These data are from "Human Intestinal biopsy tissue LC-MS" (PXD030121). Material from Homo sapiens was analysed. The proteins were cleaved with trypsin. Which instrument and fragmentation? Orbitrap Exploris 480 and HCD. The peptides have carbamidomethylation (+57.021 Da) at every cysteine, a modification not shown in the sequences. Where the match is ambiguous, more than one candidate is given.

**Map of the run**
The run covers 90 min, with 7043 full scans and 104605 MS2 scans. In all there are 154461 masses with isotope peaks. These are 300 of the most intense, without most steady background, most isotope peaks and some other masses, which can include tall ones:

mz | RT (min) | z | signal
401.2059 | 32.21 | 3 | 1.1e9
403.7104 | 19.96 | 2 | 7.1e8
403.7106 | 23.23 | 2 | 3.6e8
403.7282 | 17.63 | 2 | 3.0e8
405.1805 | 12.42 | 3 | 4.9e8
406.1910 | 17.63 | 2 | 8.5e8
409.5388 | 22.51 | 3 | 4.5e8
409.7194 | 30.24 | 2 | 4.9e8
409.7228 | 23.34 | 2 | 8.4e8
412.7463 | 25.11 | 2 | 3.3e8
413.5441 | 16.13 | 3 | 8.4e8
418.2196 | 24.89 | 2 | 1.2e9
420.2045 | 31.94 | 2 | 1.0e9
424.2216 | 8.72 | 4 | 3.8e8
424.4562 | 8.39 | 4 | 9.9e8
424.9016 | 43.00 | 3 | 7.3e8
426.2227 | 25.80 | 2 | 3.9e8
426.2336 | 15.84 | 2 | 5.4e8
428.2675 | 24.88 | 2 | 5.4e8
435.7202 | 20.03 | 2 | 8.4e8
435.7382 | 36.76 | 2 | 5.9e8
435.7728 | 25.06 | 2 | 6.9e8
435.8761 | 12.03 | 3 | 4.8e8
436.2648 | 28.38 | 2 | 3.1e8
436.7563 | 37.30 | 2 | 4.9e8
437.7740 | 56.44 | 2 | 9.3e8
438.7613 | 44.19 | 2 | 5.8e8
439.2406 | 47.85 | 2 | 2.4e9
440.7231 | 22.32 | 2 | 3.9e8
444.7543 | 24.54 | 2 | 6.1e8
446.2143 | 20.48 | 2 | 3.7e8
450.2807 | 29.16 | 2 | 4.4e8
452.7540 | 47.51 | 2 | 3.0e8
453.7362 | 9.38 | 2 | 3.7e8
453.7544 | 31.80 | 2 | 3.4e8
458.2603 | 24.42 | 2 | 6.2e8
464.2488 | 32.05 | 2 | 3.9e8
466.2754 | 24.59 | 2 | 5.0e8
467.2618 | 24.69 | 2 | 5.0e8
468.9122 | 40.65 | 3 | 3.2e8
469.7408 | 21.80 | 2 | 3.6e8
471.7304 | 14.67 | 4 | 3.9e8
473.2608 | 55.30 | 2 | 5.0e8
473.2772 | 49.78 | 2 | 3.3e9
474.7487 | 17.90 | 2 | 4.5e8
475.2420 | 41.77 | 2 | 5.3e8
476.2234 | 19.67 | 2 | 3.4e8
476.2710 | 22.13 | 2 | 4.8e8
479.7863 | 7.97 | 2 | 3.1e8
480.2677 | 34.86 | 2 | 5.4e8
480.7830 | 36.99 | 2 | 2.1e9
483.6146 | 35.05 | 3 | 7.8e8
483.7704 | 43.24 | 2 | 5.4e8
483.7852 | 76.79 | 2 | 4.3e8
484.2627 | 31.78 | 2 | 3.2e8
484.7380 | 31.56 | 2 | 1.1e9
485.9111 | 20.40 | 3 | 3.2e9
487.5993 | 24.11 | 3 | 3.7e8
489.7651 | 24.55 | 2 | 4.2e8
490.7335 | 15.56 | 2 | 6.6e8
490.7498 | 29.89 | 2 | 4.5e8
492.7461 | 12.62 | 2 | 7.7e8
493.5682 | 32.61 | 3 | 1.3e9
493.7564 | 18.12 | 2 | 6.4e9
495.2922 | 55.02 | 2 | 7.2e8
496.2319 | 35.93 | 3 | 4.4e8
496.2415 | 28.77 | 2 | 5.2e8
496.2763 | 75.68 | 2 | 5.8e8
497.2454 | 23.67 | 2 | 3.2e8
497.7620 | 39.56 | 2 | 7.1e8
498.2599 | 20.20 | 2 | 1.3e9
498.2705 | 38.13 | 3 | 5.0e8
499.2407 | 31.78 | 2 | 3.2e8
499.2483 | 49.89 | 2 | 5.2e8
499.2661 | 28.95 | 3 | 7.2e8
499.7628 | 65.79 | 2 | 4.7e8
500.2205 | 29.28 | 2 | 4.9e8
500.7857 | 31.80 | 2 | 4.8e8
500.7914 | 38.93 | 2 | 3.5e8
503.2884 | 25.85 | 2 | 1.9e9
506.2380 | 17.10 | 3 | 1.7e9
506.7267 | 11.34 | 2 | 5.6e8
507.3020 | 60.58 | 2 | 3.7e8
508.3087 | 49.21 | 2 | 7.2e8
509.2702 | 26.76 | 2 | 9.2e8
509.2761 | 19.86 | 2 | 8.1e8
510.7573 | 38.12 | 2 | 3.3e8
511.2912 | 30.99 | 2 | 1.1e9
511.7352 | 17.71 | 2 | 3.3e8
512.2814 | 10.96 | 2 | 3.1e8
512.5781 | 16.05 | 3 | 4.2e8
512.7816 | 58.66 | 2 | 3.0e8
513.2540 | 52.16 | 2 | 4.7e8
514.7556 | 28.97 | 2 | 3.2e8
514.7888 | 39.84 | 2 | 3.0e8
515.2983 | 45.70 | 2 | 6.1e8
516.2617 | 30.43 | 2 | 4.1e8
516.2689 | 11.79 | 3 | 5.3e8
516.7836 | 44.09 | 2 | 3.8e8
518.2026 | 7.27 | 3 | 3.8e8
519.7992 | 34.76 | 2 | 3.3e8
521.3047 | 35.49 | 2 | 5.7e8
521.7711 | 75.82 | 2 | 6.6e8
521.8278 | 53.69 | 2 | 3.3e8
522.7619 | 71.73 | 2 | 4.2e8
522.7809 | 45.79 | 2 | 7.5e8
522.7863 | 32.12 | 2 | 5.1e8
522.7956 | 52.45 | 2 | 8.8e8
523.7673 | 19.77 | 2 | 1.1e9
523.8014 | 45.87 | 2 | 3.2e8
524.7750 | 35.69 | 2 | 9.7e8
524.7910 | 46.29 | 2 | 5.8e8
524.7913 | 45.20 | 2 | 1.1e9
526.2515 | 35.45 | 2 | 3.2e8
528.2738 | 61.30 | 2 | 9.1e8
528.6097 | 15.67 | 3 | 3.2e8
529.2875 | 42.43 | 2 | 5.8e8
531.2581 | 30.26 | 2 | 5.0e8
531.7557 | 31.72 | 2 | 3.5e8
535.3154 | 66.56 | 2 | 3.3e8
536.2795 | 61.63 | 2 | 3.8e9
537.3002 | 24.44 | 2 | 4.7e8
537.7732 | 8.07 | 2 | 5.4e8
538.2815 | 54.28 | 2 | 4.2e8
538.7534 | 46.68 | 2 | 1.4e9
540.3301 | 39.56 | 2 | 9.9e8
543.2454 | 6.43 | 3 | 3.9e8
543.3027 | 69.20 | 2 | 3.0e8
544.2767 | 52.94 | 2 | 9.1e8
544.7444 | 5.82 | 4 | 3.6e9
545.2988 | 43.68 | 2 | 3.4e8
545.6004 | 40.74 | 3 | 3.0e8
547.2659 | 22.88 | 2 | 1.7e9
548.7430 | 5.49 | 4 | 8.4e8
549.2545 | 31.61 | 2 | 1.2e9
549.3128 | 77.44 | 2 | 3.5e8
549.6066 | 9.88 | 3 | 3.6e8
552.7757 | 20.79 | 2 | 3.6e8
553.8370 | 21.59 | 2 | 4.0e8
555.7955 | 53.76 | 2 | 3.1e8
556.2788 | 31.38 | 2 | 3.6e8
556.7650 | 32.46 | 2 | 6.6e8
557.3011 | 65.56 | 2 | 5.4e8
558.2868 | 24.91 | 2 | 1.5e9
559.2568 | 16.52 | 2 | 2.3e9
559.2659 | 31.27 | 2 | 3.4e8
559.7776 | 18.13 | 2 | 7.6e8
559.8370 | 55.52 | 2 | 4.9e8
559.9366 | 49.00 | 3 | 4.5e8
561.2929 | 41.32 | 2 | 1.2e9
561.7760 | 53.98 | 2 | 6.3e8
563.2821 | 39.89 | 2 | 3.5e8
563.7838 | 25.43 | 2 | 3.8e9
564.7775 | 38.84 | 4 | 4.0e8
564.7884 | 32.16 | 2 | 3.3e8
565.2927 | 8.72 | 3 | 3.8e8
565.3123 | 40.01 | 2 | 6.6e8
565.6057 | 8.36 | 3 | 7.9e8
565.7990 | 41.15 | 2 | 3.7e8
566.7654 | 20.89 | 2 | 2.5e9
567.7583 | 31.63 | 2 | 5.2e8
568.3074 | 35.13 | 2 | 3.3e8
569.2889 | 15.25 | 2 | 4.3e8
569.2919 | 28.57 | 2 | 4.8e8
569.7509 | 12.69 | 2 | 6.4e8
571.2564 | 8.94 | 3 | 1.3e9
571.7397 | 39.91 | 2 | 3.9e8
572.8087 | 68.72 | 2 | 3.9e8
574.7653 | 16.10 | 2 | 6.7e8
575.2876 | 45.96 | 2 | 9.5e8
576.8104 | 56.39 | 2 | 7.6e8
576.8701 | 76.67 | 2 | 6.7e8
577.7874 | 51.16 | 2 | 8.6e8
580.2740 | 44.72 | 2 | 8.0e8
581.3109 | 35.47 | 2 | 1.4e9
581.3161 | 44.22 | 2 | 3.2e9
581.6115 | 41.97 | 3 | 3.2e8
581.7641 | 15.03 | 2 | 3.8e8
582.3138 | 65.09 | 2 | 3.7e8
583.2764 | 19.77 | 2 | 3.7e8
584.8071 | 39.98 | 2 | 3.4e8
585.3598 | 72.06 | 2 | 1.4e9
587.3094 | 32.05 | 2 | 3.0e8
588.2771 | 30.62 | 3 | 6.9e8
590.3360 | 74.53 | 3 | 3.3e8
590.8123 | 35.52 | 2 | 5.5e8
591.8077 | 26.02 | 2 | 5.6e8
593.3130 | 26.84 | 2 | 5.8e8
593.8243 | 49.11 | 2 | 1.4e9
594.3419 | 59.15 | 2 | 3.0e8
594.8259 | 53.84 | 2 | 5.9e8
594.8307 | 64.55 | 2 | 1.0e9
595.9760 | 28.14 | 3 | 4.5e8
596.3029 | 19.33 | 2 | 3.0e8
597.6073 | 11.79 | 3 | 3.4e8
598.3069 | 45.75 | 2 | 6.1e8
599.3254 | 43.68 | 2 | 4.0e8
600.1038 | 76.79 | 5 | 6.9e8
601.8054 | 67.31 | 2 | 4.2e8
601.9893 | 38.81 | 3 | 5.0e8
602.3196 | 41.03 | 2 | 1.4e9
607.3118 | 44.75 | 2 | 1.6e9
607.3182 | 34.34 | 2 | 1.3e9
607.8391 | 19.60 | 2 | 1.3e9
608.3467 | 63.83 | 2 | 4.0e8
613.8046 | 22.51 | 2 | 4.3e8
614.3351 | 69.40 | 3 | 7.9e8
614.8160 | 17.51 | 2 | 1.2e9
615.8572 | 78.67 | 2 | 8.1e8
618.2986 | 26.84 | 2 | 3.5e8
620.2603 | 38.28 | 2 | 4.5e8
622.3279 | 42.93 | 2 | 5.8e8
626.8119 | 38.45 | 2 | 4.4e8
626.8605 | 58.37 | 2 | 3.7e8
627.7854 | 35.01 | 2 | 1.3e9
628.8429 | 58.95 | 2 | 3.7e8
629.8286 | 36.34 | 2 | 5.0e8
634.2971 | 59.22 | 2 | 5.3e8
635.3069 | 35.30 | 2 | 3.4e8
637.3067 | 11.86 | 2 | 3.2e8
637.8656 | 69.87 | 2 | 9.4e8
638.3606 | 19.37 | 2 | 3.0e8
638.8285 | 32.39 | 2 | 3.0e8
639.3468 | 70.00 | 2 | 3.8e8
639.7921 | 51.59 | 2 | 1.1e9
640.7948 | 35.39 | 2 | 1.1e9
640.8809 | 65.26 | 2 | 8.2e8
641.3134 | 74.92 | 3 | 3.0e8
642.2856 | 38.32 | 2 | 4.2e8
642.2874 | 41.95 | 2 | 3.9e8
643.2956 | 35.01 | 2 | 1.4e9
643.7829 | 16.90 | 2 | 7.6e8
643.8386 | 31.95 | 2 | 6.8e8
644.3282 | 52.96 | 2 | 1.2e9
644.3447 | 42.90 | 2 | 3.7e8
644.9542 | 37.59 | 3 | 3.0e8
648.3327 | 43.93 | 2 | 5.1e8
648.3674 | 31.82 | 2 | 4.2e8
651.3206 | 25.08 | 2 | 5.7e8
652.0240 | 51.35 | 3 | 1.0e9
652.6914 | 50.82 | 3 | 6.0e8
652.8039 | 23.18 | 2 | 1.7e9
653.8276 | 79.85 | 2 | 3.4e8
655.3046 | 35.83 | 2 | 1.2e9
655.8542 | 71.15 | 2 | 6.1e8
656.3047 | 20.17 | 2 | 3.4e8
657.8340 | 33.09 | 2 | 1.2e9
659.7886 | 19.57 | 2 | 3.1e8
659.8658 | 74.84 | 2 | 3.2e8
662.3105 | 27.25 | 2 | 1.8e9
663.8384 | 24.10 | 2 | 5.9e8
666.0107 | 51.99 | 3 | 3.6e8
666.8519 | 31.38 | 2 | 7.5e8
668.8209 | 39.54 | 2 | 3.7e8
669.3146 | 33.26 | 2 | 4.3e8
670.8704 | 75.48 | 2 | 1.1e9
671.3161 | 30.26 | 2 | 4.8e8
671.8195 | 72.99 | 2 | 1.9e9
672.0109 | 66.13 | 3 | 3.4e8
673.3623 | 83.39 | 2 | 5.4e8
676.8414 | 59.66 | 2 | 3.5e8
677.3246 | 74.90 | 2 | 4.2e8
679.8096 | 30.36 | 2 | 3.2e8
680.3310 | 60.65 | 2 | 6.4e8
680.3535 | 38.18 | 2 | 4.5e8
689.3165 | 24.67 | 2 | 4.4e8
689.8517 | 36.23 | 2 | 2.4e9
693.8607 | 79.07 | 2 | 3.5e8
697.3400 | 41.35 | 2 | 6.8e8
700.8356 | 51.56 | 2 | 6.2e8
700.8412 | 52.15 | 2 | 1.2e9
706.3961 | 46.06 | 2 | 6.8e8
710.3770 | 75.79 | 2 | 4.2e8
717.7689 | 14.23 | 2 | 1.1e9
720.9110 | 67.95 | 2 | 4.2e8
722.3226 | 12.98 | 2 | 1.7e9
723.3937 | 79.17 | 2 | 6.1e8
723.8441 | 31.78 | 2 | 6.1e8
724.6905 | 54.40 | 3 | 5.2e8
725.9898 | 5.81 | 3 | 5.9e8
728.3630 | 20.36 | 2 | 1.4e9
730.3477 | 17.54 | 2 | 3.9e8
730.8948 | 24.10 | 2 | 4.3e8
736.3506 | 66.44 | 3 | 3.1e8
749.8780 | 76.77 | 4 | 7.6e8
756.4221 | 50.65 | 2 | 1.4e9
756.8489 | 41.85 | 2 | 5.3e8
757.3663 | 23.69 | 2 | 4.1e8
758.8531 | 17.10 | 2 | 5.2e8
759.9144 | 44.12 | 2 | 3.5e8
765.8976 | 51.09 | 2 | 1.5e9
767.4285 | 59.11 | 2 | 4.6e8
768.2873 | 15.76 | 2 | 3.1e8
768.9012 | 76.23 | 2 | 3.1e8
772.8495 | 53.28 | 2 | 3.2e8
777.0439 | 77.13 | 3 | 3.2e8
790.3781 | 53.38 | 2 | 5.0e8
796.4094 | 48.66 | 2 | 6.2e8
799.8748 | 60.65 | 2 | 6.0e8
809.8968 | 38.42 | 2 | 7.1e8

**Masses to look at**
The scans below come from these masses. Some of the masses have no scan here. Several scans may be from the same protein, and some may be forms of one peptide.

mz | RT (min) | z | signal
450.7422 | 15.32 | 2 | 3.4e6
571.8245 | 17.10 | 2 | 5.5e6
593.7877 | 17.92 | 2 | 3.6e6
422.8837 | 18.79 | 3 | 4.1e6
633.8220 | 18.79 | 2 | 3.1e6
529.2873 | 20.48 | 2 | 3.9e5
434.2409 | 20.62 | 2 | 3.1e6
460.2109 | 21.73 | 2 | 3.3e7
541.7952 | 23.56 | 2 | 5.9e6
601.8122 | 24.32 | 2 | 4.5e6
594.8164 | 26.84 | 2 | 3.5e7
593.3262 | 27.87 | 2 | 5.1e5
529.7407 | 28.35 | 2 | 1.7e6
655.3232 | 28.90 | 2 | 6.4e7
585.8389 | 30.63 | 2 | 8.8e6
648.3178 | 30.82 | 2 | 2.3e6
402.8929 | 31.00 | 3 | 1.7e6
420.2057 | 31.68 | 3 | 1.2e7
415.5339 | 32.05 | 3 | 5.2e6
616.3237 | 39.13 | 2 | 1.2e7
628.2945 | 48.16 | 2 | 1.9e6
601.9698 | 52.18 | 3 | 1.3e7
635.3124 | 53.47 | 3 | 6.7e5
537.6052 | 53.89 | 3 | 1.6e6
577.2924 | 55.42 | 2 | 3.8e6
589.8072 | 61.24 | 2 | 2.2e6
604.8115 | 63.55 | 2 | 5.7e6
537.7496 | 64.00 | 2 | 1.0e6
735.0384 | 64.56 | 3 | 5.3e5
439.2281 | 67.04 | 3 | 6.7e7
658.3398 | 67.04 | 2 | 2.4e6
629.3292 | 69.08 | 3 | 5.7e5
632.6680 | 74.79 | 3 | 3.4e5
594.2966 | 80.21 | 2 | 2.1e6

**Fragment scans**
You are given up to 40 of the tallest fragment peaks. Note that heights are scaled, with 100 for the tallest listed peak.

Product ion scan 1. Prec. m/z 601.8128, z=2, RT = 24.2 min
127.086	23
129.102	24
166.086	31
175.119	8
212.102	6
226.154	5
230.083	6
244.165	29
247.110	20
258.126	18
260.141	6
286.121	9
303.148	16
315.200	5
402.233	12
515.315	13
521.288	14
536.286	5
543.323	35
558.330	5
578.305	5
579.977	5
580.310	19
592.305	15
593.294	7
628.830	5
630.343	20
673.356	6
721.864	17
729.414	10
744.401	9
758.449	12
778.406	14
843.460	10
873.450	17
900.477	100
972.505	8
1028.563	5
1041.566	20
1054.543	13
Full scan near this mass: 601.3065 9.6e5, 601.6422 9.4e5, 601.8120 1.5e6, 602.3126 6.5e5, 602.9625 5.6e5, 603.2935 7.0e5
Proposed peptide: MK(carb)GNVDISAPK
Reliability: probable
Also possible: none
From: Neuroblast differentiation-associated protein AHNAK (AHNAK, Q09666)
Fragment matches: y2 244.165; y3 315.200; y4 402.233; y5 515.315; y6 630.343; y7 729.414; y8 843.460; y9 900.477; y10++ 536.286; b2 303.148; y1-H2O 129.102; y2-H2O 226.154; y10-NH3 1054.543; b2-NH3 286.121; precursor-NH3++ 593.294

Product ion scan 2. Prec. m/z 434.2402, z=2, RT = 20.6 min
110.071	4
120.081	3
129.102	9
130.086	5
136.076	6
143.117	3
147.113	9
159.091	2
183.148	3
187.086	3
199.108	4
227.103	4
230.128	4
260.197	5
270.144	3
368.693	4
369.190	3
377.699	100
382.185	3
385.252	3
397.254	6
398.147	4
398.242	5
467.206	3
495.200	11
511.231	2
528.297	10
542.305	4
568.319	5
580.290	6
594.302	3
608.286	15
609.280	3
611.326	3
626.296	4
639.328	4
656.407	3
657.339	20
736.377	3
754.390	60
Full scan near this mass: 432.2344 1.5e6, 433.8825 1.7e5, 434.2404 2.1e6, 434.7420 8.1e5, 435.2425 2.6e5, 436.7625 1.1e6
Proposed peptide: IPEMHLK
Reliability: confident
Also possible: none
From: Neuroblast differentiation-associated protein AHNAK (AHNAK, Q09666)
Fragment matches: y1 147.113; y2 260.197; y3 397.254; y4 528.297; y5 657.339; y6 754.390; y6++ 377.699; b5 608.286; y1-H2O 129.102; y1-NH3 130.086; y5-H2O 639.328; y6-H2O 736.377; y6-H2O++ 368.693; y6-NH3++ 369.190; a2 183.148; a5 580.290; int. PE-CO 199.108; int. PE 227.103; int. EMH 398.147; int. PEMH 495.200; int. EMHL 511.231; imm H 110.071

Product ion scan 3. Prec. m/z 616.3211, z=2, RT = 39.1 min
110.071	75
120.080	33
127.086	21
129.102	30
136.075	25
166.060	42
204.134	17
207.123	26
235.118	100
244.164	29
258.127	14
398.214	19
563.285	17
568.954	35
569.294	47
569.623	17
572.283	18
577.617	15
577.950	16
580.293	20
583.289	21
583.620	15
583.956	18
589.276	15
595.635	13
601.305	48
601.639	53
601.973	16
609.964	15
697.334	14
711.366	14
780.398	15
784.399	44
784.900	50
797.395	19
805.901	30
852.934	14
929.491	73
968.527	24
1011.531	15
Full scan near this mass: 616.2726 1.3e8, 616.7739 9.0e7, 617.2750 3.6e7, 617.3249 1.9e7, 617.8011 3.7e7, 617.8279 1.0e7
Proposed peptide: MK(carb)GDVDVSLPK
Reliability: possible
Also possible: none
From: Neuroblast differentiation-associated protein AHNAK (AHNAK, Q09666), if the peptide is right
Fragment matches: y2 244.164; y9 929.491; y1-H2O 129.102

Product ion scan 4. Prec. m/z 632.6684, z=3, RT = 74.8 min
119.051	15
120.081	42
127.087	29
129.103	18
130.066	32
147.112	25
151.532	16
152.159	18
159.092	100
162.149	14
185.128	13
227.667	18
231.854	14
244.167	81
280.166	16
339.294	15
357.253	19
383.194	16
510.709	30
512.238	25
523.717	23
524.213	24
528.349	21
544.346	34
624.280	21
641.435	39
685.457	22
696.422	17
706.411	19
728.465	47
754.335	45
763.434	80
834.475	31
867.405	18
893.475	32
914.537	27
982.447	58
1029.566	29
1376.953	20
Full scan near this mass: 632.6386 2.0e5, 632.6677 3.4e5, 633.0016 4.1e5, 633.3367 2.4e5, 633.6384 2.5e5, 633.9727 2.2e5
Proposed peptide: APDVEGQGLDWSLK(carb)IPK
Reliability: probable
Also possible: none
From: Neuroblast differentiation-associated protein AHNAK (AHNAK, Q09666)
Fragment matches: y1 147.112; y2 244.167; y3 357.253; y4 528.349; y5 641.435; y6 728.465; y7 914.537; y8 1029.566; b4 383.194; b5 512.238; b8 754.335; b9 867.405; b10 982.447; y1-H2O 129.103; imm W 159.092

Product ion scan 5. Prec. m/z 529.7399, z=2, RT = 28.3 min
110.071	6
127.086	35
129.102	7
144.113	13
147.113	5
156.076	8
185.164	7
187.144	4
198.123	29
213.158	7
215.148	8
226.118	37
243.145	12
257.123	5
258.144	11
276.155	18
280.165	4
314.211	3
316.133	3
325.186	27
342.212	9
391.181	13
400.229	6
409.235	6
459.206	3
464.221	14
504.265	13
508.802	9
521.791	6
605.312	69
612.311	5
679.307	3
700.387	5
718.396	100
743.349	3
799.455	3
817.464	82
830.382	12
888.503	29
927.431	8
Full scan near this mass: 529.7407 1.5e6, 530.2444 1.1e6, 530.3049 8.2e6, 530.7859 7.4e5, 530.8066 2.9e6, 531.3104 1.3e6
Proposed peptide: MPSMNIQTH
Reliability: probable
Also possible: none
From: Neuroblast differentiation-associated protein AHNAK (AHNAK, Q09666)
Fragment matches: y1 156.076; y2 257.123; y5 612.311; y6 743.349; y7 830.382; y8 927.431; y8++ 464.221; b3 316.133; imm H 110.071

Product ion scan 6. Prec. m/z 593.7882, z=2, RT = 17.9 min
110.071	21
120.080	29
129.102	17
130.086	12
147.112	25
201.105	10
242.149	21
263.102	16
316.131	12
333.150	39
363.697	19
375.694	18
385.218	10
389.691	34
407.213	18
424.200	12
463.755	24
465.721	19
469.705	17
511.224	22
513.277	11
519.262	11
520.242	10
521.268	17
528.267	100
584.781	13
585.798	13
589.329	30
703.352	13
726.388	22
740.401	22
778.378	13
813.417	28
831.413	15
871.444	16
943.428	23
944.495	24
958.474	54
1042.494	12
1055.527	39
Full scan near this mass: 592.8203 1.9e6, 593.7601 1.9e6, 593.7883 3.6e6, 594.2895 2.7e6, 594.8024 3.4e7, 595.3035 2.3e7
Against scan 5, this peptide measures about 128.10 Da heavier. Shared peaks include that scan's b3. Moved by the same mass: scan 5's y2 to 385.218 (y3 here), y5 to 740.401 (y6 here), y6 to 871.444 (y7 here), y7 to 958.474 (y8 here), y8 to 1055.527 (y9 here).
Proposed peptide: MPSMNIQTHK
Reliability: confident
Also possible: none
From: Neuroblast differentiation-associated protein AHNAK (AHNAK, Q09666)
Fragment matches: y1 147.112; y3 385.218; y4 513.277; y6 740.401; y7 871.444; y8 958.474; y9 1055.527; y9++ 528.267; b3 316.131; y1-H2O 129.102; y1-NH3 130.086; y9-H2O++ 519.262; a2 201.105; precursor-H2O++ 584.781; int. IQ 242.149; imm H 110.071

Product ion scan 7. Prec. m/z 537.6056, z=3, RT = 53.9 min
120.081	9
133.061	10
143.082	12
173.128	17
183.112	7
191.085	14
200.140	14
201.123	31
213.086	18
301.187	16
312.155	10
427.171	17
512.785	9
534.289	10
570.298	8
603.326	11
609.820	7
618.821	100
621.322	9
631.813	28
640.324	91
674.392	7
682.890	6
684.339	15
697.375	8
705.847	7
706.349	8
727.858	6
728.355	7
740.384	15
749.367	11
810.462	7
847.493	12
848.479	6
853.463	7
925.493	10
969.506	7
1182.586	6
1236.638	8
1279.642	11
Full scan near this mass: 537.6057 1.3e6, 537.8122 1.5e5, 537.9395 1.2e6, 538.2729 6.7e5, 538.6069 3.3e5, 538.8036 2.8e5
Proposed peptide: ISMPDVDLHMK(carb)GPK
Reliability: probable
Also possible: none
From: Neuroblast differentiation-associated protein AHNAK (AHNAK, Q09666)
Fragment matches: y3 301.187; y5 603.326; y6 740.384; y7 853.463; y9++ 534.289; y10 1182.586; y11 1279.642; y11++ 640.324; y12++ 705.847; y13++ 749.367; b2 201.123; y11-NH3++ 631.813; b2-H2O 183.112; a2 173.128; int. PD 213.086; int. PDV 312.155; y12++ M+1 706.349

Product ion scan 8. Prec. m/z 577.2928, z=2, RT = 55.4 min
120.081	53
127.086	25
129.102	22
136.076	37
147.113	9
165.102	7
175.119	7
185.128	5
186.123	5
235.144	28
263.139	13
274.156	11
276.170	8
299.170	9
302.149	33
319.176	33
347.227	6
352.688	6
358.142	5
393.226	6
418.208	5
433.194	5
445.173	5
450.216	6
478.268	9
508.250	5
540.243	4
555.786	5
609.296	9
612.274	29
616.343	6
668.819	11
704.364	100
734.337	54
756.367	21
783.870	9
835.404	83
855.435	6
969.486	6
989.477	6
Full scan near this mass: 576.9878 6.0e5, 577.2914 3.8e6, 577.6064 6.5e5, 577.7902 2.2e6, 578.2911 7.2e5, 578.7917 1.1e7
Proposed peptide: FK(carb)MPEMSIK
Reliability: probable
Also possible: none
From: Neuroblast differentiation-associated protein AHNAK (AHNAK, Q09666)
Fragment matches: y1 147.113; y3 347.227; y4 478.268; y6 704.364; y6++ 352.688; y7 835.404; y7++ 418.208; b2 319.176; b3 450.216; y1-H2O 129.102; b2-NH3 302.149; b3-NH3 433.194; int. MPE 358.142; int. PEMS 445.173; imm F 120.081

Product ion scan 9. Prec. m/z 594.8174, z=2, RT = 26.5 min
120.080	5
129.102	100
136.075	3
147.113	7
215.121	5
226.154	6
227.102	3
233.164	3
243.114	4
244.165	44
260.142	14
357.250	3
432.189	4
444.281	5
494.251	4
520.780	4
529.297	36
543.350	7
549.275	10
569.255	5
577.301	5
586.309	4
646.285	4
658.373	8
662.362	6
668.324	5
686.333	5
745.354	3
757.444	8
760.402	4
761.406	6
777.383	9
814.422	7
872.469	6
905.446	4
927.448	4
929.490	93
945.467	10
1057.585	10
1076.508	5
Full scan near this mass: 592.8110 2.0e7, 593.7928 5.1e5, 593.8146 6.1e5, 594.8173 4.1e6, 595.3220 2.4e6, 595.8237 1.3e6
Proposed peptide: MKGDVDVSLPK
Reliability: confident
Also possible: none
From: Neuroblast differentiation-associated protein AHNAK (AHNAK, Q09666)
Fragment matches: y1 147.113; y2 244.165; y3 357.250; y4 444.281; y5 543.350; y6 658.373; y7 757.444; y8 872.469; y9 929.490; y10 1057.585; y10++ 529.297; b2 260.142; b4 432.189; b6 646.285; b7 745.354; b9 945.467; y1-H2O 129.102; y2-H2O 226.154; y10-NH3++ 520.780; b2-NH3 243.114; precursor-NH3++ 586.309

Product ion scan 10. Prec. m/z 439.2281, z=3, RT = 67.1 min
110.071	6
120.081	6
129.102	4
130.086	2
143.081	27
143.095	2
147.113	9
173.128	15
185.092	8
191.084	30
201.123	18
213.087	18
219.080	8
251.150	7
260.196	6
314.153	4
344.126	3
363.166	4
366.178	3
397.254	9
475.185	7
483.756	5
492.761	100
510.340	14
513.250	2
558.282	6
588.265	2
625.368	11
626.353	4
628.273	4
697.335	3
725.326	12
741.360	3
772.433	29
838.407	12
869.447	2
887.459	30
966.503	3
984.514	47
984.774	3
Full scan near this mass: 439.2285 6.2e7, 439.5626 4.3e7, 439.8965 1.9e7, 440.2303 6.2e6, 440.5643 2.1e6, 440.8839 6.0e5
Proposed peptide: ISMPDFDLHLK
Reliability: confident
Also possible: none
From: Neuroblast differentiation-associated protein AHNAK (AHNAK, Q09666)
Fragment matches: y1 147.113; y2 260.196; y3 397.254; y4 510.340; y5 625.368; y6 772.433; y7 887.459; y8 984.514; y8++ 492.761; y9++ 558.282; b2 201.123; y1-H2O 129.102; y1-NH3 130.086; y7-H2O 869.447; y8-H2O 966.503; y8-H2O++ 483.756; b3-H2O 314.153; a2 173.128; int. PD-CO 185.092; int. SM-CO 191.084; int. PD 213.087; int. SM 219.080; int. LH 251.150; int. MPD 344.126; int. DLH 366.178; int. PDFD 475.185; int. PDFDL 588.265; int. PDFDLH 725.326; imm H 110.071; imm F 120.081

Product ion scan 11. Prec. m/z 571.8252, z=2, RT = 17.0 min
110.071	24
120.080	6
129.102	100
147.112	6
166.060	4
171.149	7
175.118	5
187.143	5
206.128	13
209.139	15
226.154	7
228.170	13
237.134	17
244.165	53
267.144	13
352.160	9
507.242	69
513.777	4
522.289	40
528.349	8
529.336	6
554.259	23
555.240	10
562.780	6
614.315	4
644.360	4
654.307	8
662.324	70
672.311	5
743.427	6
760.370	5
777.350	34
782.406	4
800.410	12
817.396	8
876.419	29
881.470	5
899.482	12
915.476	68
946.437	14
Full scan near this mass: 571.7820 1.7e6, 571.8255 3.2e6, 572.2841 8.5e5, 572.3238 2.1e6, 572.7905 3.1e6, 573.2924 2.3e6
Proposed peptide: VKGDVDVSVPK
Reliability: confident
Also possible: none
From: Neuroblast differentiation-associated protein AHNAK (AHNAK, Q09666)
Fragment matches: y1 147.112; y2 244.165; y5 529.336; y6 644.360; y7 743.427; y9 915.476; y10++ 522.289; b2 228.170; b6 614.315; b8 800.410; b9 899.482; y1-H2O 129.102; y2-H2O 226.154; y10-NH3++ 513.777; b8-H2O 782.406; b9-H2O 881.470

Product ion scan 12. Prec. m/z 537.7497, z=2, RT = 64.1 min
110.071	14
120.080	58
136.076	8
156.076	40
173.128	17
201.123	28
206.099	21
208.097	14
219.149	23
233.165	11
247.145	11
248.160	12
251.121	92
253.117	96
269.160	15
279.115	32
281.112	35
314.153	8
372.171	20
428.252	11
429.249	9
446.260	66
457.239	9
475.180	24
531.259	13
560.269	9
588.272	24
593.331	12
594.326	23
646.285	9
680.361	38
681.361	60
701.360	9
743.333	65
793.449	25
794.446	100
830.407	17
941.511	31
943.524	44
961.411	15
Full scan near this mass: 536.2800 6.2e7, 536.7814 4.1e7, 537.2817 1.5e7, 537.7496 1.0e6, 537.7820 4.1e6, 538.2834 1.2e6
Compared with scan 10, the neutral mass is about 241.18 Da lighter. The peaks in common include scan 10's b2. Moved by the same mass: that scan's y3 to 156.076 (y1 here), y4 to 269.160 (y2 here), y6 to 531.259 (y4 here), y7 to 646.285 (y5 here), y8 to 743.333 (y6 here).
Proposed peptide: ISMPDFDLH
Reliability: confident
Also possible: none
From: Neuroblast differentiation-associated protein AHNAK (AHNAK, Q09666)
Fragment matches: y1 156.076; y2 269.160; y4 531.259; y5 646.285; y6 743.333; y6++ 372.171; y8 961.411; b2 201.123; b3-H2O 314.153; a2 173.128; int. PDFD 475.180; imm H 110.071; imm F 120.080

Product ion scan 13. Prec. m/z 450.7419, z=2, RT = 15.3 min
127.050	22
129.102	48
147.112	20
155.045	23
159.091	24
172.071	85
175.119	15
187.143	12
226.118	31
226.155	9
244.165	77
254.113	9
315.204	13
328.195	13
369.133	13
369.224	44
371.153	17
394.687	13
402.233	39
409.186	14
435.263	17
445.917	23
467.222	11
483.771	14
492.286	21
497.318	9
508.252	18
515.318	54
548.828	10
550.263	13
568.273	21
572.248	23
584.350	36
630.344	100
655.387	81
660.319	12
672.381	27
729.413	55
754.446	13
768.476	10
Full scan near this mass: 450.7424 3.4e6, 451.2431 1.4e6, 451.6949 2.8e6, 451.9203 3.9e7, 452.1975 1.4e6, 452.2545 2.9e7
Relative to scan 1, the neutral mass is about 302.14 Da lighter. Shared peaks include scan 1's y2, y3, y4, y5, y6 and y7.
Proposed peptide: GNVDISAPK
Reliability: confident
Also possible: none
From: Neuroblast differentiation-associated protein AHNAK (AHNAK, Q09666)
Fragment matches: y1 147.112; y2 244.165; y3 315.204; y4 402.233; y5 515.318; y6 630.344; y7 729.413; b2 172.071; y1-H2O 129.102; y2-H2O 226.155; b2-NH3 155.045; b3-NH3 254.113; b6-H2O 568.273

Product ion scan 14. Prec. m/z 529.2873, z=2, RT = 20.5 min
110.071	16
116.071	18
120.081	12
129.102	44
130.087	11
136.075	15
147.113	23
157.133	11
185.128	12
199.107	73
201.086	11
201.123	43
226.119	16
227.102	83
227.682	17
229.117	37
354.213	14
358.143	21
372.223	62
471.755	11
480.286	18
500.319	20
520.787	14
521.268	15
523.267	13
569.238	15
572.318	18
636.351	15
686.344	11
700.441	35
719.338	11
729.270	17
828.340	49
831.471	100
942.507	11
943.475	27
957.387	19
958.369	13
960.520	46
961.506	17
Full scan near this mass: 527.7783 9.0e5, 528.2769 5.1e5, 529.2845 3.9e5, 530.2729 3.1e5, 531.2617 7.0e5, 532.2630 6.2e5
Proposed peptide: PEMSIKPQK
Reliability: confident
Also possible: none
From: Neuroblast differentiation-associated protein AHNAK (AHNAK, Q09666)
Fragment matches: y1 147.113; y3 372.223; y4 500.319; y6 700.441; y7 831.471; y8 960.520; b2 227.102; b3 358.143; b6 686.344; y1-H2O 129.102; y1-NH3 130.087; y3-H2O 354.213; y8-H2O 942.507; y8-NH3 943.475; y8-H2O++ 471.755; a2 199.107; int. SI 201.123; int. PQ 226.119

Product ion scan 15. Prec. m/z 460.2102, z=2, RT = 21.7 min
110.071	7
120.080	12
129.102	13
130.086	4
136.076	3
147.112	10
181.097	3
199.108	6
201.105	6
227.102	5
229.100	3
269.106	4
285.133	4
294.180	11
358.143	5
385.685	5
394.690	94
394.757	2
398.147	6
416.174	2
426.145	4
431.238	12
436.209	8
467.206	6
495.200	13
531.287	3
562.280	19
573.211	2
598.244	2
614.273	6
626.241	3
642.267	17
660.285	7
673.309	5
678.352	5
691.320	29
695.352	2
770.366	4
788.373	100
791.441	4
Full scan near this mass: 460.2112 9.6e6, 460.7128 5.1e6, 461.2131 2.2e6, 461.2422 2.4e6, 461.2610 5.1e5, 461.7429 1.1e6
Proposed peptide: MPEMHFK
Reliability: confident
Also possible: none
From: Neuroblast differentiation-associated protein AHNAK (AHNAK, Q09666)
Fragment matches: y1 147.112; y2 294.180; y3 431.238; y4 562.280; y5 691.320; y6 788.373; y6++ 394.690; b2 229.100; b3 358.143; b5 626.241; y1-H2O 129.102; y1-NH3 130.086; y5-H2O 673.309; y6-H2O 770.366; y6-H2O++ 385.685; a2 201.105; a5 598.244; int. PE-CO 199.108; int. PE 227.102; int. MH 269.106; int. HF 285.133; int. EMH 398.147; int. MHF 416.174; int. PEMH 495.200; int. PEMHF 642.267; imm H 110.071; imm F 120.080

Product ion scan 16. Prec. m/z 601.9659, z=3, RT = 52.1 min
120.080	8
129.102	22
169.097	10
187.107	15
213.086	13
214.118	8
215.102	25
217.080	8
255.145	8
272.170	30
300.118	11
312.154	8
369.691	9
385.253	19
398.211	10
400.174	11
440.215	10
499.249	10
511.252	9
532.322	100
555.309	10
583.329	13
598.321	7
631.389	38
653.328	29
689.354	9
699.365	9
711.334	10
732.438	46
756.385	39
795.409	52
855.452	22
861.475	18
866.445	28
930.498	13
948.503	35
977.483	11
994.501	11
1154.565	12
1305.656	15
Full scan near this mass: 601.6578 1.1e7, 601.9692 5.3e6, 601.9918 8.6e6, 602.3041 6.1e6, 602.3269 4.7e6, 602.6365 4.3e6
Proposed peptide: VDVNAPDVQAPDWHLK
Reliability: probable
Also possible: none
From: Neuroblast differentiation-associated protein AHNAK (AHNAK, Q09666)
Fragment matches: y4 583.329; y6 795.409; y6++ 398.211; y7 866.445; y8 994.501; y11 1305.656; y11++ 653.328; b2 215.102; b5 499.249; b7 711.334; y1-H2O 129.102; y8-NH3 977.483; a2 187.107; int. PDV 312.154; int. PDVQ 440.215; int. PDVQA 511.252

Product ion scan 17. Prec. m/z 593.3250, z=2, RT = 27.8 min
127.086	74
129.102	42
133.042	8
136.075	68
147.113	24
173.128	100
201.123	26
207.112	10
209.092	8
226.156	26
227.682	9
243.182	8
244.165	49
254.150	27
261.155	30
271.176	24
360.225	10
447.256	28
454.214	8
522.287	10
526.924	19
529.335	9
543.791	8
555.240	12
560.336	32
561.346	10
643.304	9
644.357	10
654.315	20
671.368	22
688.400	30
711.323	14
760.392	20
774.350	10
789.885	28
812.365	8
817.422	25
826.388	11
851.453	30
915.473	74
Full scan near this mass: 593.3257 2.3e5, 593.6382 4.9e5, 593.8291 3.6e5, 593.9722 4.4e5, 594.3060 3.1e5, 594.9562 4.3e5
Relative to scan 11, this peptide measures about 43.00 Da heavier. The peaks in common include scan 11's y1, y2, y5, y6 and y9. Shifted by that mass, divided by the ion's charge: that scan's b2 to 271.176, y10++ to 543.791.
Proposed peptide: VK(carb)GDVDVSVPK
Reliability: probable
Also possible: none
From: Neuroblast differentiation-associated protein AHNAK (AHNAK, Q09666)
Fragment matches: y1 147.113; y2 244.165; y5 529.335; y6 644.357; y9 915.473; y10++ 543.791; b2 271.176; y1-H2O 129.102; y2-H2O 226.156; b2-NH3 254.150; b8-NH3 826.388; a2 243.182

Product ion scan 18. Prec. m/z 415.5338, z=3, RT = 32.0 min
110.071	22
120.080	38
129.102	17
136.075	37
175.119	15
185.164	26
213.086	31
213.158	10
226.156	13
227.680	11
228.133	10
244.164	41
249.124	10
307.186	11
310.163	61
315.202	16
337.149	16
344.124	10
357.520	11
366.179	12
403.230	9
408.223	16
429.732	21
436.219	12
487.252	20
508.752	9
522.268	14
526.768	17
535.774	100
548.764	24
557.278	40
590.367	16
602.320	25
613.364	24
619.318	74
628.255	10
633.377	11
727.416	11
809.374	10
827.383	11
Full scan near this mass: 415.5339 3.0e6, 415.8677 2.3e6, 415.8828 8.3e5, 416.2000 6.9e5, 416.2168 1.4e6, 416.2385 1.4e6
Proposed peptide: (carb)-MPDMHFKAPK
Reliability: possible
Also possible: MPDMHFK(carb)APK [unlikely]
Same sequence; the site is what is uncertain.
From: Neuroblast differentiation-associated protein AHNAK (AHNAK, Q09666), if the peptide is right
Fragment matches, taking the likeliest candidate: y2 244.164; y3 315.202; y5 590.367; y6 727.416; y7++ 429.732; y8++ 487.252; y9++ 535.774; y9+++ 357.520; y1-H2O 129.102; y2-H2O 226.156; y9-H2O++ 526.768; int. PDM 344.124; int. PDMHF 628.255; imm H 110.071; imm F 120.080

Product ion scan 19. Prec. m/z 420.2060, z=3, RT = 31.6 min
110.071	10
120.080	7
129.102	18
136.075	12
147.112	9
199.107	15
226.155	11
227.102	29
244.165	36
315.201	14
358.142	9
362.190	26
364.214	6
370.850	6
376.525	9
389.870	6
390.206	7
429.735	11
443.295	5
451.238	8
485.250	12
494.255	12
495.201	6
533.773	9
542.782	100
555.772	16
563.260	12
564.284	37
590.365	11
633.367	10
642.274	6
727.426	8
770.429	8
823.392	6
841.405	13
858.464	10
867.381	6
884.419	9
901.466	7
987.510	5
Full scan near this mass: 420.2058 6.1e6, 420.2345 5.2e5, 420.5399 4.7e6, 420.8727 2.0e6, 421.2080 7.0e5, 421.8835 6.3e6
Proposed peptide: not identified

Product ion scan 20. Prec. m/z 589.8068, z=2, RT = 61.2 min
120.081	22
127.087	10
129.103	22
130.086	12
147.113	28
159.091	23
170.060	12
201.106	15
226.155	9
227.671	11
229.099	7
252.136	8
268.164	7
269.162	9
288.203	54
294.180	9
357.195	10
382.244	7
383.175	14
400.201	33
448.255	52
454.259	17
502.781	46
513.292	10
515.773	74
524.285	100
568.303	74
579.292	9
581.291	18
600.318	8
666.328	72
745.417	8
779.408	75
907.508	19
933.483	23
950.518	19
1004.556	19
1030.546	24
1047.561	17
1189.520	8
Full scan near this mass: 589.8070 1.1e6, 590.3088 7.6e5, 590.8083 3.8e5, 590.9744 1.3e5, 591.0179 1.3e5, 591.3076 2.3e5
Proposed peptide: MPK(carb)ISMPGFK
Reliability: likely
Also possible: (carb)-MPKISMPGFK [unlikely]
Same sequence; the site is what is uncertain.
From: Neuroblast differentiation-associated protein AHNAK (AHNAK, Q09666)
Fragment matches, taking the likeliest candidate: y1 147.113; y2 294.180; y4 448.255; y5 579.292; y6 666.328; y7 779.408; y8 950.518; y9 1047.561; y9++ 524.285; b2 229.099; b3 400.201; b4 513.292; b5 600.318; y1-H2O 129.103; y1-NH3 130.086; y8-NH3 933.483; y9-NH3 1030.546; y9-NH3++ 515.773; b3-NH3 383.175; a2 201.106; precursor-NH3++ 581.291; int. PK(carb) 269.162; int. PK(carb)I 382.244; imm F 120.081

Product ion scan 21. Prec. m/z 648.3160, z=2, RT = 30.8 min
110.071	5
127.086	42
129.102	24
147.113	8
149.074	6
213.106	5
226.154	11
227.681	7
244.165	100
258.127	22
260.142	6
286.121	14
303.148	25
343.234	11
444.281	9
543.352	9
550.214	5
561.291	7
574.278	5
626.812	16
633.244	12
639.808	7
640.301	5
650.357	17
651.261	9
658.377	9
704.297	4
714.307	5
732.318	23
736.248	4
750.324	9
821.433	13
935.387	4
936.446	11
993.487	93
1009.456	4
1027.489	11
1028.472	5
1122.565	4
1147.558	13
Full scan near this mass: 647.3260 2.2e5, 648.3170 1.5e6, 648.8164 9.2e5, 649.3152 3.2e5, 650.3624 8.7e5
Proposed peptide: MK(carb)GDYDVTVPK
Reliability: probable
Also possible: none
From: Neuroblast differentiation-associated protein AHNAK (AHNAK, Q09666)
Fragment matches: y1 147.113; y2 244.165; y3 343.234; y4 444.281; y5 543.352; y6 658.377; y7 821.433; y9 993.487; b2 303.148; y1-H2O 129.102; y2-H2O 226.154; y10-NH3 1147.558; b2-NH3 286.121; b8-H2O 935.387; precursor-NH3++ 639.808

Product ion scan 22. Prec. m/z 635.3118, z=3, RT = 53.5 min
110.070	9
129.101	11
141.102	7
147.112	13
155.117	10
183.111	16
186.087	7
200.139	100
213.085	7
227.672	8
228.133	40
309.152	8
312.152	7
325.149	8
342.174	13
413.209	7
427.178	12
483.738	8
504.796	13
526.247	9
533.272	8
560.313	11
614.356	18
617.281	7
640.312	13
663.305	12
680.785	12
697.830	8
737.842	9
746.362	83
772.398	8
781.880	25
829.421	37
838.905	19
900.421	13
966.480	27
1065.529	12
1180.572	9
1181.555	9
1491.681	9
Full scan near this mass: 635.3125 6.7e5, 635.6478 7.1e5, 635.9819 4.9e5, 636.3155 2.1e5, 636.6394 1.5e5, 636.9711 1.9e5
Proposed peptide: NLNAPDVDVHGPDWNLK
Reliability: confident
Also possible: none
From: Neuroblast differentiation-associated protein AHNAK (AHNAK, Q09666)
Fragment matches: y1 147.112; y4 560.313; y6 772.398; y7 829.421; y8 966.480; y8++ 483.738; y9 1065.529; y9++ 533.272; y10 1180.572; y11++ 640.312; y12++ 697.830; y13++ 746.362; y14++ 781.880; y15++ 838.905; b2 228.133; b3 342.174; b4 413.209; y1-H2O 129.101; y13-NH3++ 737.842; b3-NH3 325.149; a2 200.139; int. NA 186.087; int. PD 213.085; int. PDV 312.152; int. PDVD 427.178; int. PDVDV 526.247; int. PDVDVH 663.305; imm H 110.070

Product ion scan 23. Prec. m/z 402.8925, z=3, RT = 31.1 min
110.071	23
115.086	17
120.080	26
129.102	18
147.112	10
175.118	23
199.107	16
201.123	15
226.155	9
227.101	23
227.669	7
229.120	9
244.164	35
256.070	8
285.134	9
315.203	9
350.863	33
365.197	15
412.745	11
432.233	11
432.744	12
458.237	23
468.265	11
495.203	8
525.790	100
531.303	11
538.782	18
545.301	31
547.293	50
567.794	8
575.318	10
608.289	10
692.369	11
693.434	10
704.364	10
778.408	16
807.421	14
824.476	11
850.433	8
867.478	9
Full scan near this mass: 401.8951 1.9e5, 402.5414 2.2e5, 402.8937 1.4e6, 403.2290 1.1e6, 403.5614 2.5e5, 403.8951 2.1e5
Proposed peptide: (carb)-IPEMHLKAPK
Reliability: likely
Also possible: IPEMHLK(carb)APK [unlikely]
Same sequence; the site is what is uncertain.
From: Neuroblast differentiation-associated protein AHNAK (AHNAK, Q09666), if the peptide is right
Fragment matches, taking the likeliest candidate: y1 147.112; y2 244.164; y3 315.203; y6 693.434; y7 824.476; y7++ 412.745; y9++ 525.790; y9+++ 350.863; y8-H2O++ 468.265; a1 129.102; a2 226.155; int. PEMH 495.203; imm H 110.071

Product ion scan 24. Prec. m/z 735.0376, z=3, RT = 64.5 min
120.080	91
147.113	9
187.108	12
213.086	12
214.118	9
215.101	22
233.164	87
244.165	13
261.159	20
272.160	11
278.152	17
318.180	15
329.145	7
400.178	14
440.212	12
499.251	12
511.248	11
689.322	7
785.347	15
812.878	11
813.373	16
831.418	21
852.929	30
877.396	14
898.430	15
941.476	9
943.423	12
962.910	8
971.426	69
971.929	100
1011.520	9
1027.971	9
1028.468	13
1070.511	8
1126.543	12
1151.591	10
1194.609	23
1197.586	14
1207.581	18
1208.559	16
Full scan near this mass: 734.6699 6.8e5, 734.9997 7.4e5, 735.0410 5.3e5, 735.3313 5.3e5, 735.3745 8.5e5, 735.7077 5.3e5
Proposed peptide: VDVNAPDVQAPDWHLK(carb)MPK
Reliability: unlikely
Also possible: none
From: Neuroblast differentiation-associated protein AHNAK (AHNAK, Q09666), if the peptide is right
Fragment matches: y1 147.113; y2 244.165; y9 1194.609; y14++ 852.929; b2 215.101; b5 499.251; a2 187.108

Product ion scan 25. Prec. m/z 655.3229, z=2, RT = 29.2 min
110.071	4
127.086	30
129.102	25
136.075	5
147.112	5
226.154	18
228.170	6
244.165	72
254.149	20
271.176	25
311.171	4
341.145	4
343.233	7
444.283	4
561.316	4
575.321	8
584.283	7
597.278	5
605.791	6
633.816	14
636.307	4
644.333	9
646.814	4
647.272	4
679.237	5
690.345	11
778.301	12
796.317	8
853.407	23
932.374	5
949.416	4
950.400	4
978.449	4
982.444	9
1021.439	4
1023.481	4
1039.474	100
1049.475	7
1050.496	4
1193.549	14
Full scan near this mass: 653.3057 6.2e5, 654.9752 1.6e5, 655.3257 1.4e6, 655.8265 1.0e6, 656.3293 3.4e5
Proposed peptide: VK(carb)GEYDMTVPK
Reliability: probable
Also possible: none
From: Neuroblast differentiation-associated protein AHNAK (AHNAK, Q09666)
Fragment matches: y1 147.112; y2 244.165; y3 343.233; y4 444.283; y5 575.321; y6 690.345; y7 853.407; y8 982.444; y9 1039.474; y10++ 605.791; b2 271.176; y1-H2O 129.102; y2-H2O 226.154; y10-NH3 1193.549; y10-NH3++ 597.278; b2-NH3 254.149; b3-NH3 311.171; precursor-NH3++ 646.814; imm Y 136.075

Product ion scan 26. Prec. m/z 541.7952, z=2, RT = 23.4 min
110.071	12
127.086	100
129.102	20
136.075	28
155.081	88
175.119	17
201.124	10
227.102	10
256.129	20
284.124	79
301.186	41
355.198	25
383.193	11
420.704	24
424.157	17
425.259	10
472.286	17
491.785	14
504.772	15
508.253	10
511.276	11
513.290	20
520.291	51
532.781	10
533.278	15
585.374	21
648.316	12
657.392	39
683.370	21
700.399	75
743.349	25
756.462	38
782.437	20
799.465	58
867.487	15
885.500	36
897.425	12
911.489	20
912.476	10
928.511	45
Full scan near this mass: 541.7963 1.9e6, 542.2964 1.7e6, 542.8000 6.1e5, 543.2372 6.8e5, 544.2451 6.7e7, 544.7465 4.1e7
Proposed peptide: GPEVDIK(carb)GPK
Reliability: possible
Also possible: GPEVDLK(carb)GPK [possible]
Mass alone cannot separate the I and L versions.
From: Neuroblast differentiation-associated protein AHNAK (AHNAK, Q09666)
Fragment matches, taking the likeliest candidate: y3 301.186; y4 472.286; y5 585.374; y6 700.399; y7 799.465; y8 928.511; y9++ 513.290; b2 155.081; b3 284.124; b4 383.193; y1-H2O 129.102; y6-NH3 683.370; y7-NH3 782.437; y8-NH3 911.489; y9-NH3++ 504.772; a2 127.086; a3 256.129; a4 355.198; precursor-NH3++ 533.278; int. PE 227.102

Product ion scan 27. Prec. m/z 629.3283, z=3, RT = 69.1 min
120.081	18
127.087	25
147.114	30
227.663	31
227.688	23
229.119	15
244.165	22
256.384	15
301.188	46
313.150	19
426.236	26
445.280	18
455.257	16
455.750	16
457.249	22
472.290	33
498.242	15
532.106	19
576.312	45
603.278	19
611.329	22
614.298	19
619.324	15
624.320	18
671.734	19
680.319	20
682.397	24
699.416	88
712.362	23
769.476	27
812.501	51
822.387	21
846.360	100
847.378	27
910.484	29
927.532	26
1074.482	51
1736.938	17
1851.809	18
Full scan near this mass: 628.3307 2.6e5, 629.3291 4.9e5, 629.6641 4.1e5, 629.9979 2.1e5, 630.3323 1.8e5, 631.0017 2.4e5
Proposed peptide: SPQISMSDIDLNLK(carb)GPK
Reliability: probable
Also possible: none
From: Neuroblast differentiation-associated protein AHNAK (AHNAK, Q09666)
Fragment matches: y1 147.114; y2 244.165; y3 301.188; y4 472.290; y6 699.416; y7 812.501; y8 927.532; b3 313.150; b4 426.236; b10 1074.482; y6-NH3 682.397; y8-NH3++ 455.750; int. DI 229.119

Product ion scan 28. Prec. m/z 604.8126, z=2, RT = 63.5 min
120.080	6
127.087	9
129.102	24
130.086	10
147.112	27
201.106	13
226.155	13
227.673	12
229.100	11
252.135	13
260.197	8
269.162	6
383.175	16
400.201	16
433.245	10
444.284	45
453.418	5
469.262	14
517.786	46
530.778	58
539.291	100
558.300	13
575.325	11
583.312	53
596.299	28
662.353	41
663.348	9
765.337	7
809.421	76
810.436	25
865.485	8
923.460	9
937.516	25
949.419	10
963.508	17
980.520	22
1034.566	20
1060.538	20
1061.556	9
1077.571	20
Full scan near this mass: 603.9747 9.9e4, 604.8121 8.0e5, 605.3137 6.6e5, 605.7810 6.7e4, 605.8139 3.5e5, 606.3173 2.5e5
Proposed peptide: MPK(carb)FSMPSLK
Reliability: likely
Also possible: (carb)-MPKFSMPSLK [unlikely]
Same sequence; the site is what is uncertain.
From: Neuroblast differentiation-associated protein AHNAK (AHNAK, Q09666)
Fragment matches, taking the likeliest candidate: y1 147.112; y2 260.197; y4 444.284; y5 575.325; y6 662.353; y7 809.421; y8 980.520; y9 1077.571; y9++ 539.291; b2 229.100; b3 400.201; b6 765.337; b6++ 383.175; b8 949.419; y1-H2O 129.102; y1-NH3 130.086; y5-NH3 558.300; y9-NH3 1060.538; y9-NH3++ 530.778; a2 201.106; precursor-NH3++ 596.299; int. PK(carb) 269.162; imm F 120.080

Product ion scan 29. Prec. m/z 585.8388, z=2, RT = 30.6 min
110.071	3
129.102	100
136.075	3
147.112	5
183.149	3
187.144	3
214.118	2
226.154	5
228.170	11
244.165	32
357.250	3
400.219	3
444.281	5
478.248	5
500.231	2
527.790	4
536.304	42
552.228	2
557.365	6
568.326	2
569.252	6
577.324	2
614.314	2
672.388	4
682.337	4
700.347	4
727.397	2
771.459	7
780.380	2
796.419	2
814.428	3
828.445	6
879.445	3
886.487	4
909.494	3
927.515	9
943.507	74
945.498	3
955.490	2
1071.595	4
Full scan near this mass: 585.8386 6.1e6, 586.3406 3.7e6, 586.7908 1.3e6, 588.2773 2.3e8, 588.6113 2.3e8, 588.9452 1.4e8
Proposed peptide: VKGDVDISLPK
Reliability: confident
Also possible: none
From: Neuroblast differentiation-associated protein AHNAK (AHNAK, Q09666)
Fragment matches: y1 147.112; y2 244.165; y3 357.250; y4 444.281; y5 557.365; y6 672.388; y7 771.459; y8 886.487; y9 943.507; y10 1071.595; y10++ 536.304; b2 228.170; b4 400.219; b6 614.314; b7 727.397; b8 814.428; b9 927.515; y1-H2O 129.102; y2-H2O 226.154; y10-NH3++ 527.790; b8-H2O 796.419; b9-H2O 909.494; precursor-NH3++ 577.324

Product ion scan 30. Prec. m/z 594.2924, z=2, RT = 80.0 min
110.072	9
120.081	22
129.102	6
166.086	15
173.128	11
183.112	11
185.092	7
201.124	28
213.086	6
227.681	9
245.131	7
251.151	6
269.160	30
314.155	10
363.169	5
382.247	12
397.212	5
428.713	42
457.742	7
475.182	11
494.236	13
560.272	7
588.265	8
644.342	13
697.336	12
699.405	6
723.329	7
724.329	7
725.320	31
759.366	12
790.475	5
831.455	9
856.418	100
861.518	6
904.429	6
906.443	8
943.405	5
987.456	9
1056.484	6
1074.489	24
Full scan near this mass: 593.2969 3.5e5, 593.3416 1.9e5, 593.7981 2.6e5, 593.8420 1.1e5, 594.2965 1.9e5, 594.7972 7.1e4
Compared with scan 12, the neutral mass is about 113.09 Da heavier. Shared peaks include that scan's b2. Moved by the same mass: scan 12's y1 to 269.160 (y2 here), y2 to 382.247 (y3 here), y4 to 644.342 (y5 here), y5 to 759.366 (y6 here), y6 to 856.418 (y7 here).
Proposed peptide: ISMPDFDLHL
Reliability: confident
Also possible: none
From: Neuroblast differentiation-associated protein AHNAK (AHNAK, Q09666)
Fragment matches: y2 269.160; y3 382.247; y5 644.342; y6 759.366; y7 856.418; y7++ 428.713; y8 987.456; y8++ 494.236; y9 1074.489; b2 201.124; b9 1056.484; y2-H2O 251.151; b2-H2O 183.112; b3-H2O 314.155; a2 173.128; int. PD-CO 185.092; int. PD 213.086; int. PDFD 475.182; int. PDFDL 588.265; int. PDFDLH 725.320; imm H 110.072; imm F 120.081

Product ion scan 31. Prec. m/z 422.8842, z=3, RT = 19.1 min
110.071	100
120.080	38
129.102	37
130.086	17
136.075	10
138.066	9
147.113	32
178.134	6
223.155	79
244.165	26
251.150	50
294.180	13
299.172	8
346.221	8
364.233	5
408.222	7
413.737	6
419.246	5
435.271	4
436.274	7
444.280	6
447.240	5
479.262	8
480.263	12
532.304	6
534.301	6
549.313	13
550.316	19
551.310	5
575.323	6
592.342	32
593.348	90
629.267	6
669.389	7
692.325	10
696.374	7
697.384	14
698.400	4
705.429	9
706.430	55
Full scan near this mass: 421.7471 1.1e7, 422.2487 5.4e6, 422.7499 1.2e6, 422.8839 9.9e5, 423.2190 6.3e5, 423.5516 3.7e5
Relative to scan 25, this peptide measures about 43.00 Da lighter. Shared peaks include scan 25's y1, y2, y4 and y5.
Proposed peptide: VKGEYDMTVPK
Reliability: probable
Also possible: none
From: Neuroblast differentiation-associated protein AHNAK (AHNAK, Q09666)
Fragment matches: y1 147.113; y2 244.165; y4 444.280; y5 575.323; b6 692.325; y1-H2O 129.102; y1-NH3 130.086; imm Y 136.075
Likely interfering peptide: HILANFK/2 at m/z 421.75, with b2 251.150; y2 294.180; b3 364.233; y3 408.222; b4 435.271; y4 479.262; b5 549.313; y5 592.342; y6 705.429

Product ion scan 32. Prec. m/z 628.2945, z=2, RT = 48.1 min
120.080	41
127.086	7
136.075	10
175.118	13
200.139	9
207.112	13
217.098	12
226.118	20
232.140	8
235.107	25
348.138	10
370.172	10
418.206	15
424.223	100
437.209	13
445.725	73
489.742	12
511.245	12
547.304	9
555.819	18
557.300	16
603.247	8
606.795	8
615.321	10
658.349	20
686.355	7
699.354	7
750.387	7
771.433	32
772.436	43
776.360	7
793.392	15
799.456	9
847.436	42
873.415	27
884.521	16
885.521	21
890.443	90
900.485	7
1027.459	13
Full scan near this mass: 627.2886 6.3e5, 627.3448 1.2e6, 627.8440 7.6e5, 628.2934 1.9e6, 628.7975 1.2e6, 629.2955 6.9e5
Proposed peptide: FSMPGFK(carb)GEGR
Reliability: probable
Also possible: none
From: Neuroblast differentiation-associated protein AHNAK (AHNAK, Q09666)
Fragment matches: y1 175.118; y2 232.140; y4 418.206; y7 793.392; y8 890.443; y8++ 445.725; y9++ 511.245; b2 235.107; y7-NH3 776.360; y8-NH3 873.415; y8-NH3++ 437.209; b2-H2O 217.098; b3-H2O 348.138; a2 207.112; imm F 120.080

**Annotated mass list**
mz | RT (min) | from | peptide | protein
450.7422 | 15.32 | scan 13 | GNVDISAPK | AHNAK
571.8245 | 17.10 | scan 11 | VKGDVDVSVPK | AHNAK
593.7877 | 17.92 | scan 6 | MPSMNIQTHK | AHNAK
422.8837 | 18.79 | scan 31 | VKGEYDMTVPK | AHNAK
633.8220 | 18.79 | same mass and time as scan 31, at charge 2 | VKGEYDMTVPK | AHNAK
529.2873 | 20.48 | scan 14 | PEMSIKPQK | AHNAK
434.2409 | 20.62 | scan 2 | IPEMHLK | AHNAK
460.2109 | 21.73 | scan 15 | MPEMHFK | AHNAK
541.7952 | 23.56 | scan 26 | GPEVDIK(carb)GPK (I or L uncertain) | AHNAK
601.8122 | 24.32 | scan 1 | MK(carb)GNVDISAPK | AHNAK
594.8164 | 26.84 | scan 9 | MKGDVDVSLPK | AHNAK
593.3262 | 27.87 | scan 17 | VK(carb)GDVDVSVPK | AHNAK
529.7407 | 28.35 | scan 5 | MPSMNIQTH | AHNAK
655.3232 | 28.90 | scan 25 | VK(carb)GEYDMTVPK | AHNAK
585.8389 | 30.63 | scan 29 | VKGDVDISLPK | AHNAK
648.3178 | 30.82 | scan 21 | MK(carb)GDYDVTVPK | AHNAK
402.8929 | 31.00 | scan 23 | (carb)-IPEMHLKAPK (uncertain) | AHNAK, if the peptide is right
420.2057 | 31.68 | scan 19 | unknown | -
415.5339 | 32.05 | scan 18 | (carb)-MPDMHFKAPK (uncertain) | AHNAK, if the peptide is right
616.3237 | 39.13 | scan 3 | MK(carb)GDVDVSLPK (only a guess) | AHNAK, if the peptide is right
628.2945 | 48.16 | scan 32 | FSMPGFK(carb)GEGR | AHNAK
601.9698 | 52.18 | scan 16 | VDVNAPDVQAPDWHLK | AHNAK
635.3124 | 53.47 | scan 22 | NLNAPDVDVHGPDWNLK | AHNAK
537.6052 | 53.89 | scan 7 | ISMPDVDLHMK(carb)GPK | AHNAK
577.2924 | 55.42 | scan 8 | FK(carb)MPEMSIK | AHNAK
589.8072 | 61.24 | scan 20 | MPK(carb)ISMPGFK (site uncertain) | AHNAK
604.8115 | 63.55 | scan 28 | MPK(carb)FSMPSLK (site uncertain) | AHNAK
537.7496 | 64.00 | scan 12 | ISMPDFDLH | AHNAK
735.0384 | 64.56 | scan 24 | VDVNAPDVQAPDWHLK(carb)MPK (only a guess) | AHNAK, if the peptide is right
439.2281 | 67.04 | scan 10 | ISMPDFDLHLK | AHNAK
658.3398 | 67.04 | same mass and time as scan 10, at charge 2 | ISMPDFDLHLK | AHNAK
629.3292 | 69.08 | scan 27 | SPQISMSDIDLNLK(carb)GPK | AHNAK
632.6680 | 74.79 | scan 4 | APDVEGQGLDWSLK(carb)IPK | AHNAK
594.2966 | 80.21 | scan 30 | ISMPDFDLHL | AHNAK

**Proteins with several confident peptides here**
- Scans 1, 2, 4, 5, 6, 7, 8, 9, 10, 11, 12, 13, 14, 15, 16, 17, 20, 21, 22, 25, 26, 27, 28, 29, 30, 31 and 32: 25 peptides of Neuroblast differentiation-associated protein AHNAK (AHNAK, Q09666). These scans cover residues 946-970, 1003-1012, 1081-1091, 1112-1128, 1185-1191, 1209-1219, 1262-1272, 1439-1450, 1465-1475, 1569-1578, 2494-2509, 2579-2589, 2610-2619, 2771-2780, 2977-2987, 3457-3473, 3735-3741, 4143-4153 and 4516-4532 of its 5890 residues. Scans 3, 18, 23 and 24 may belong here too.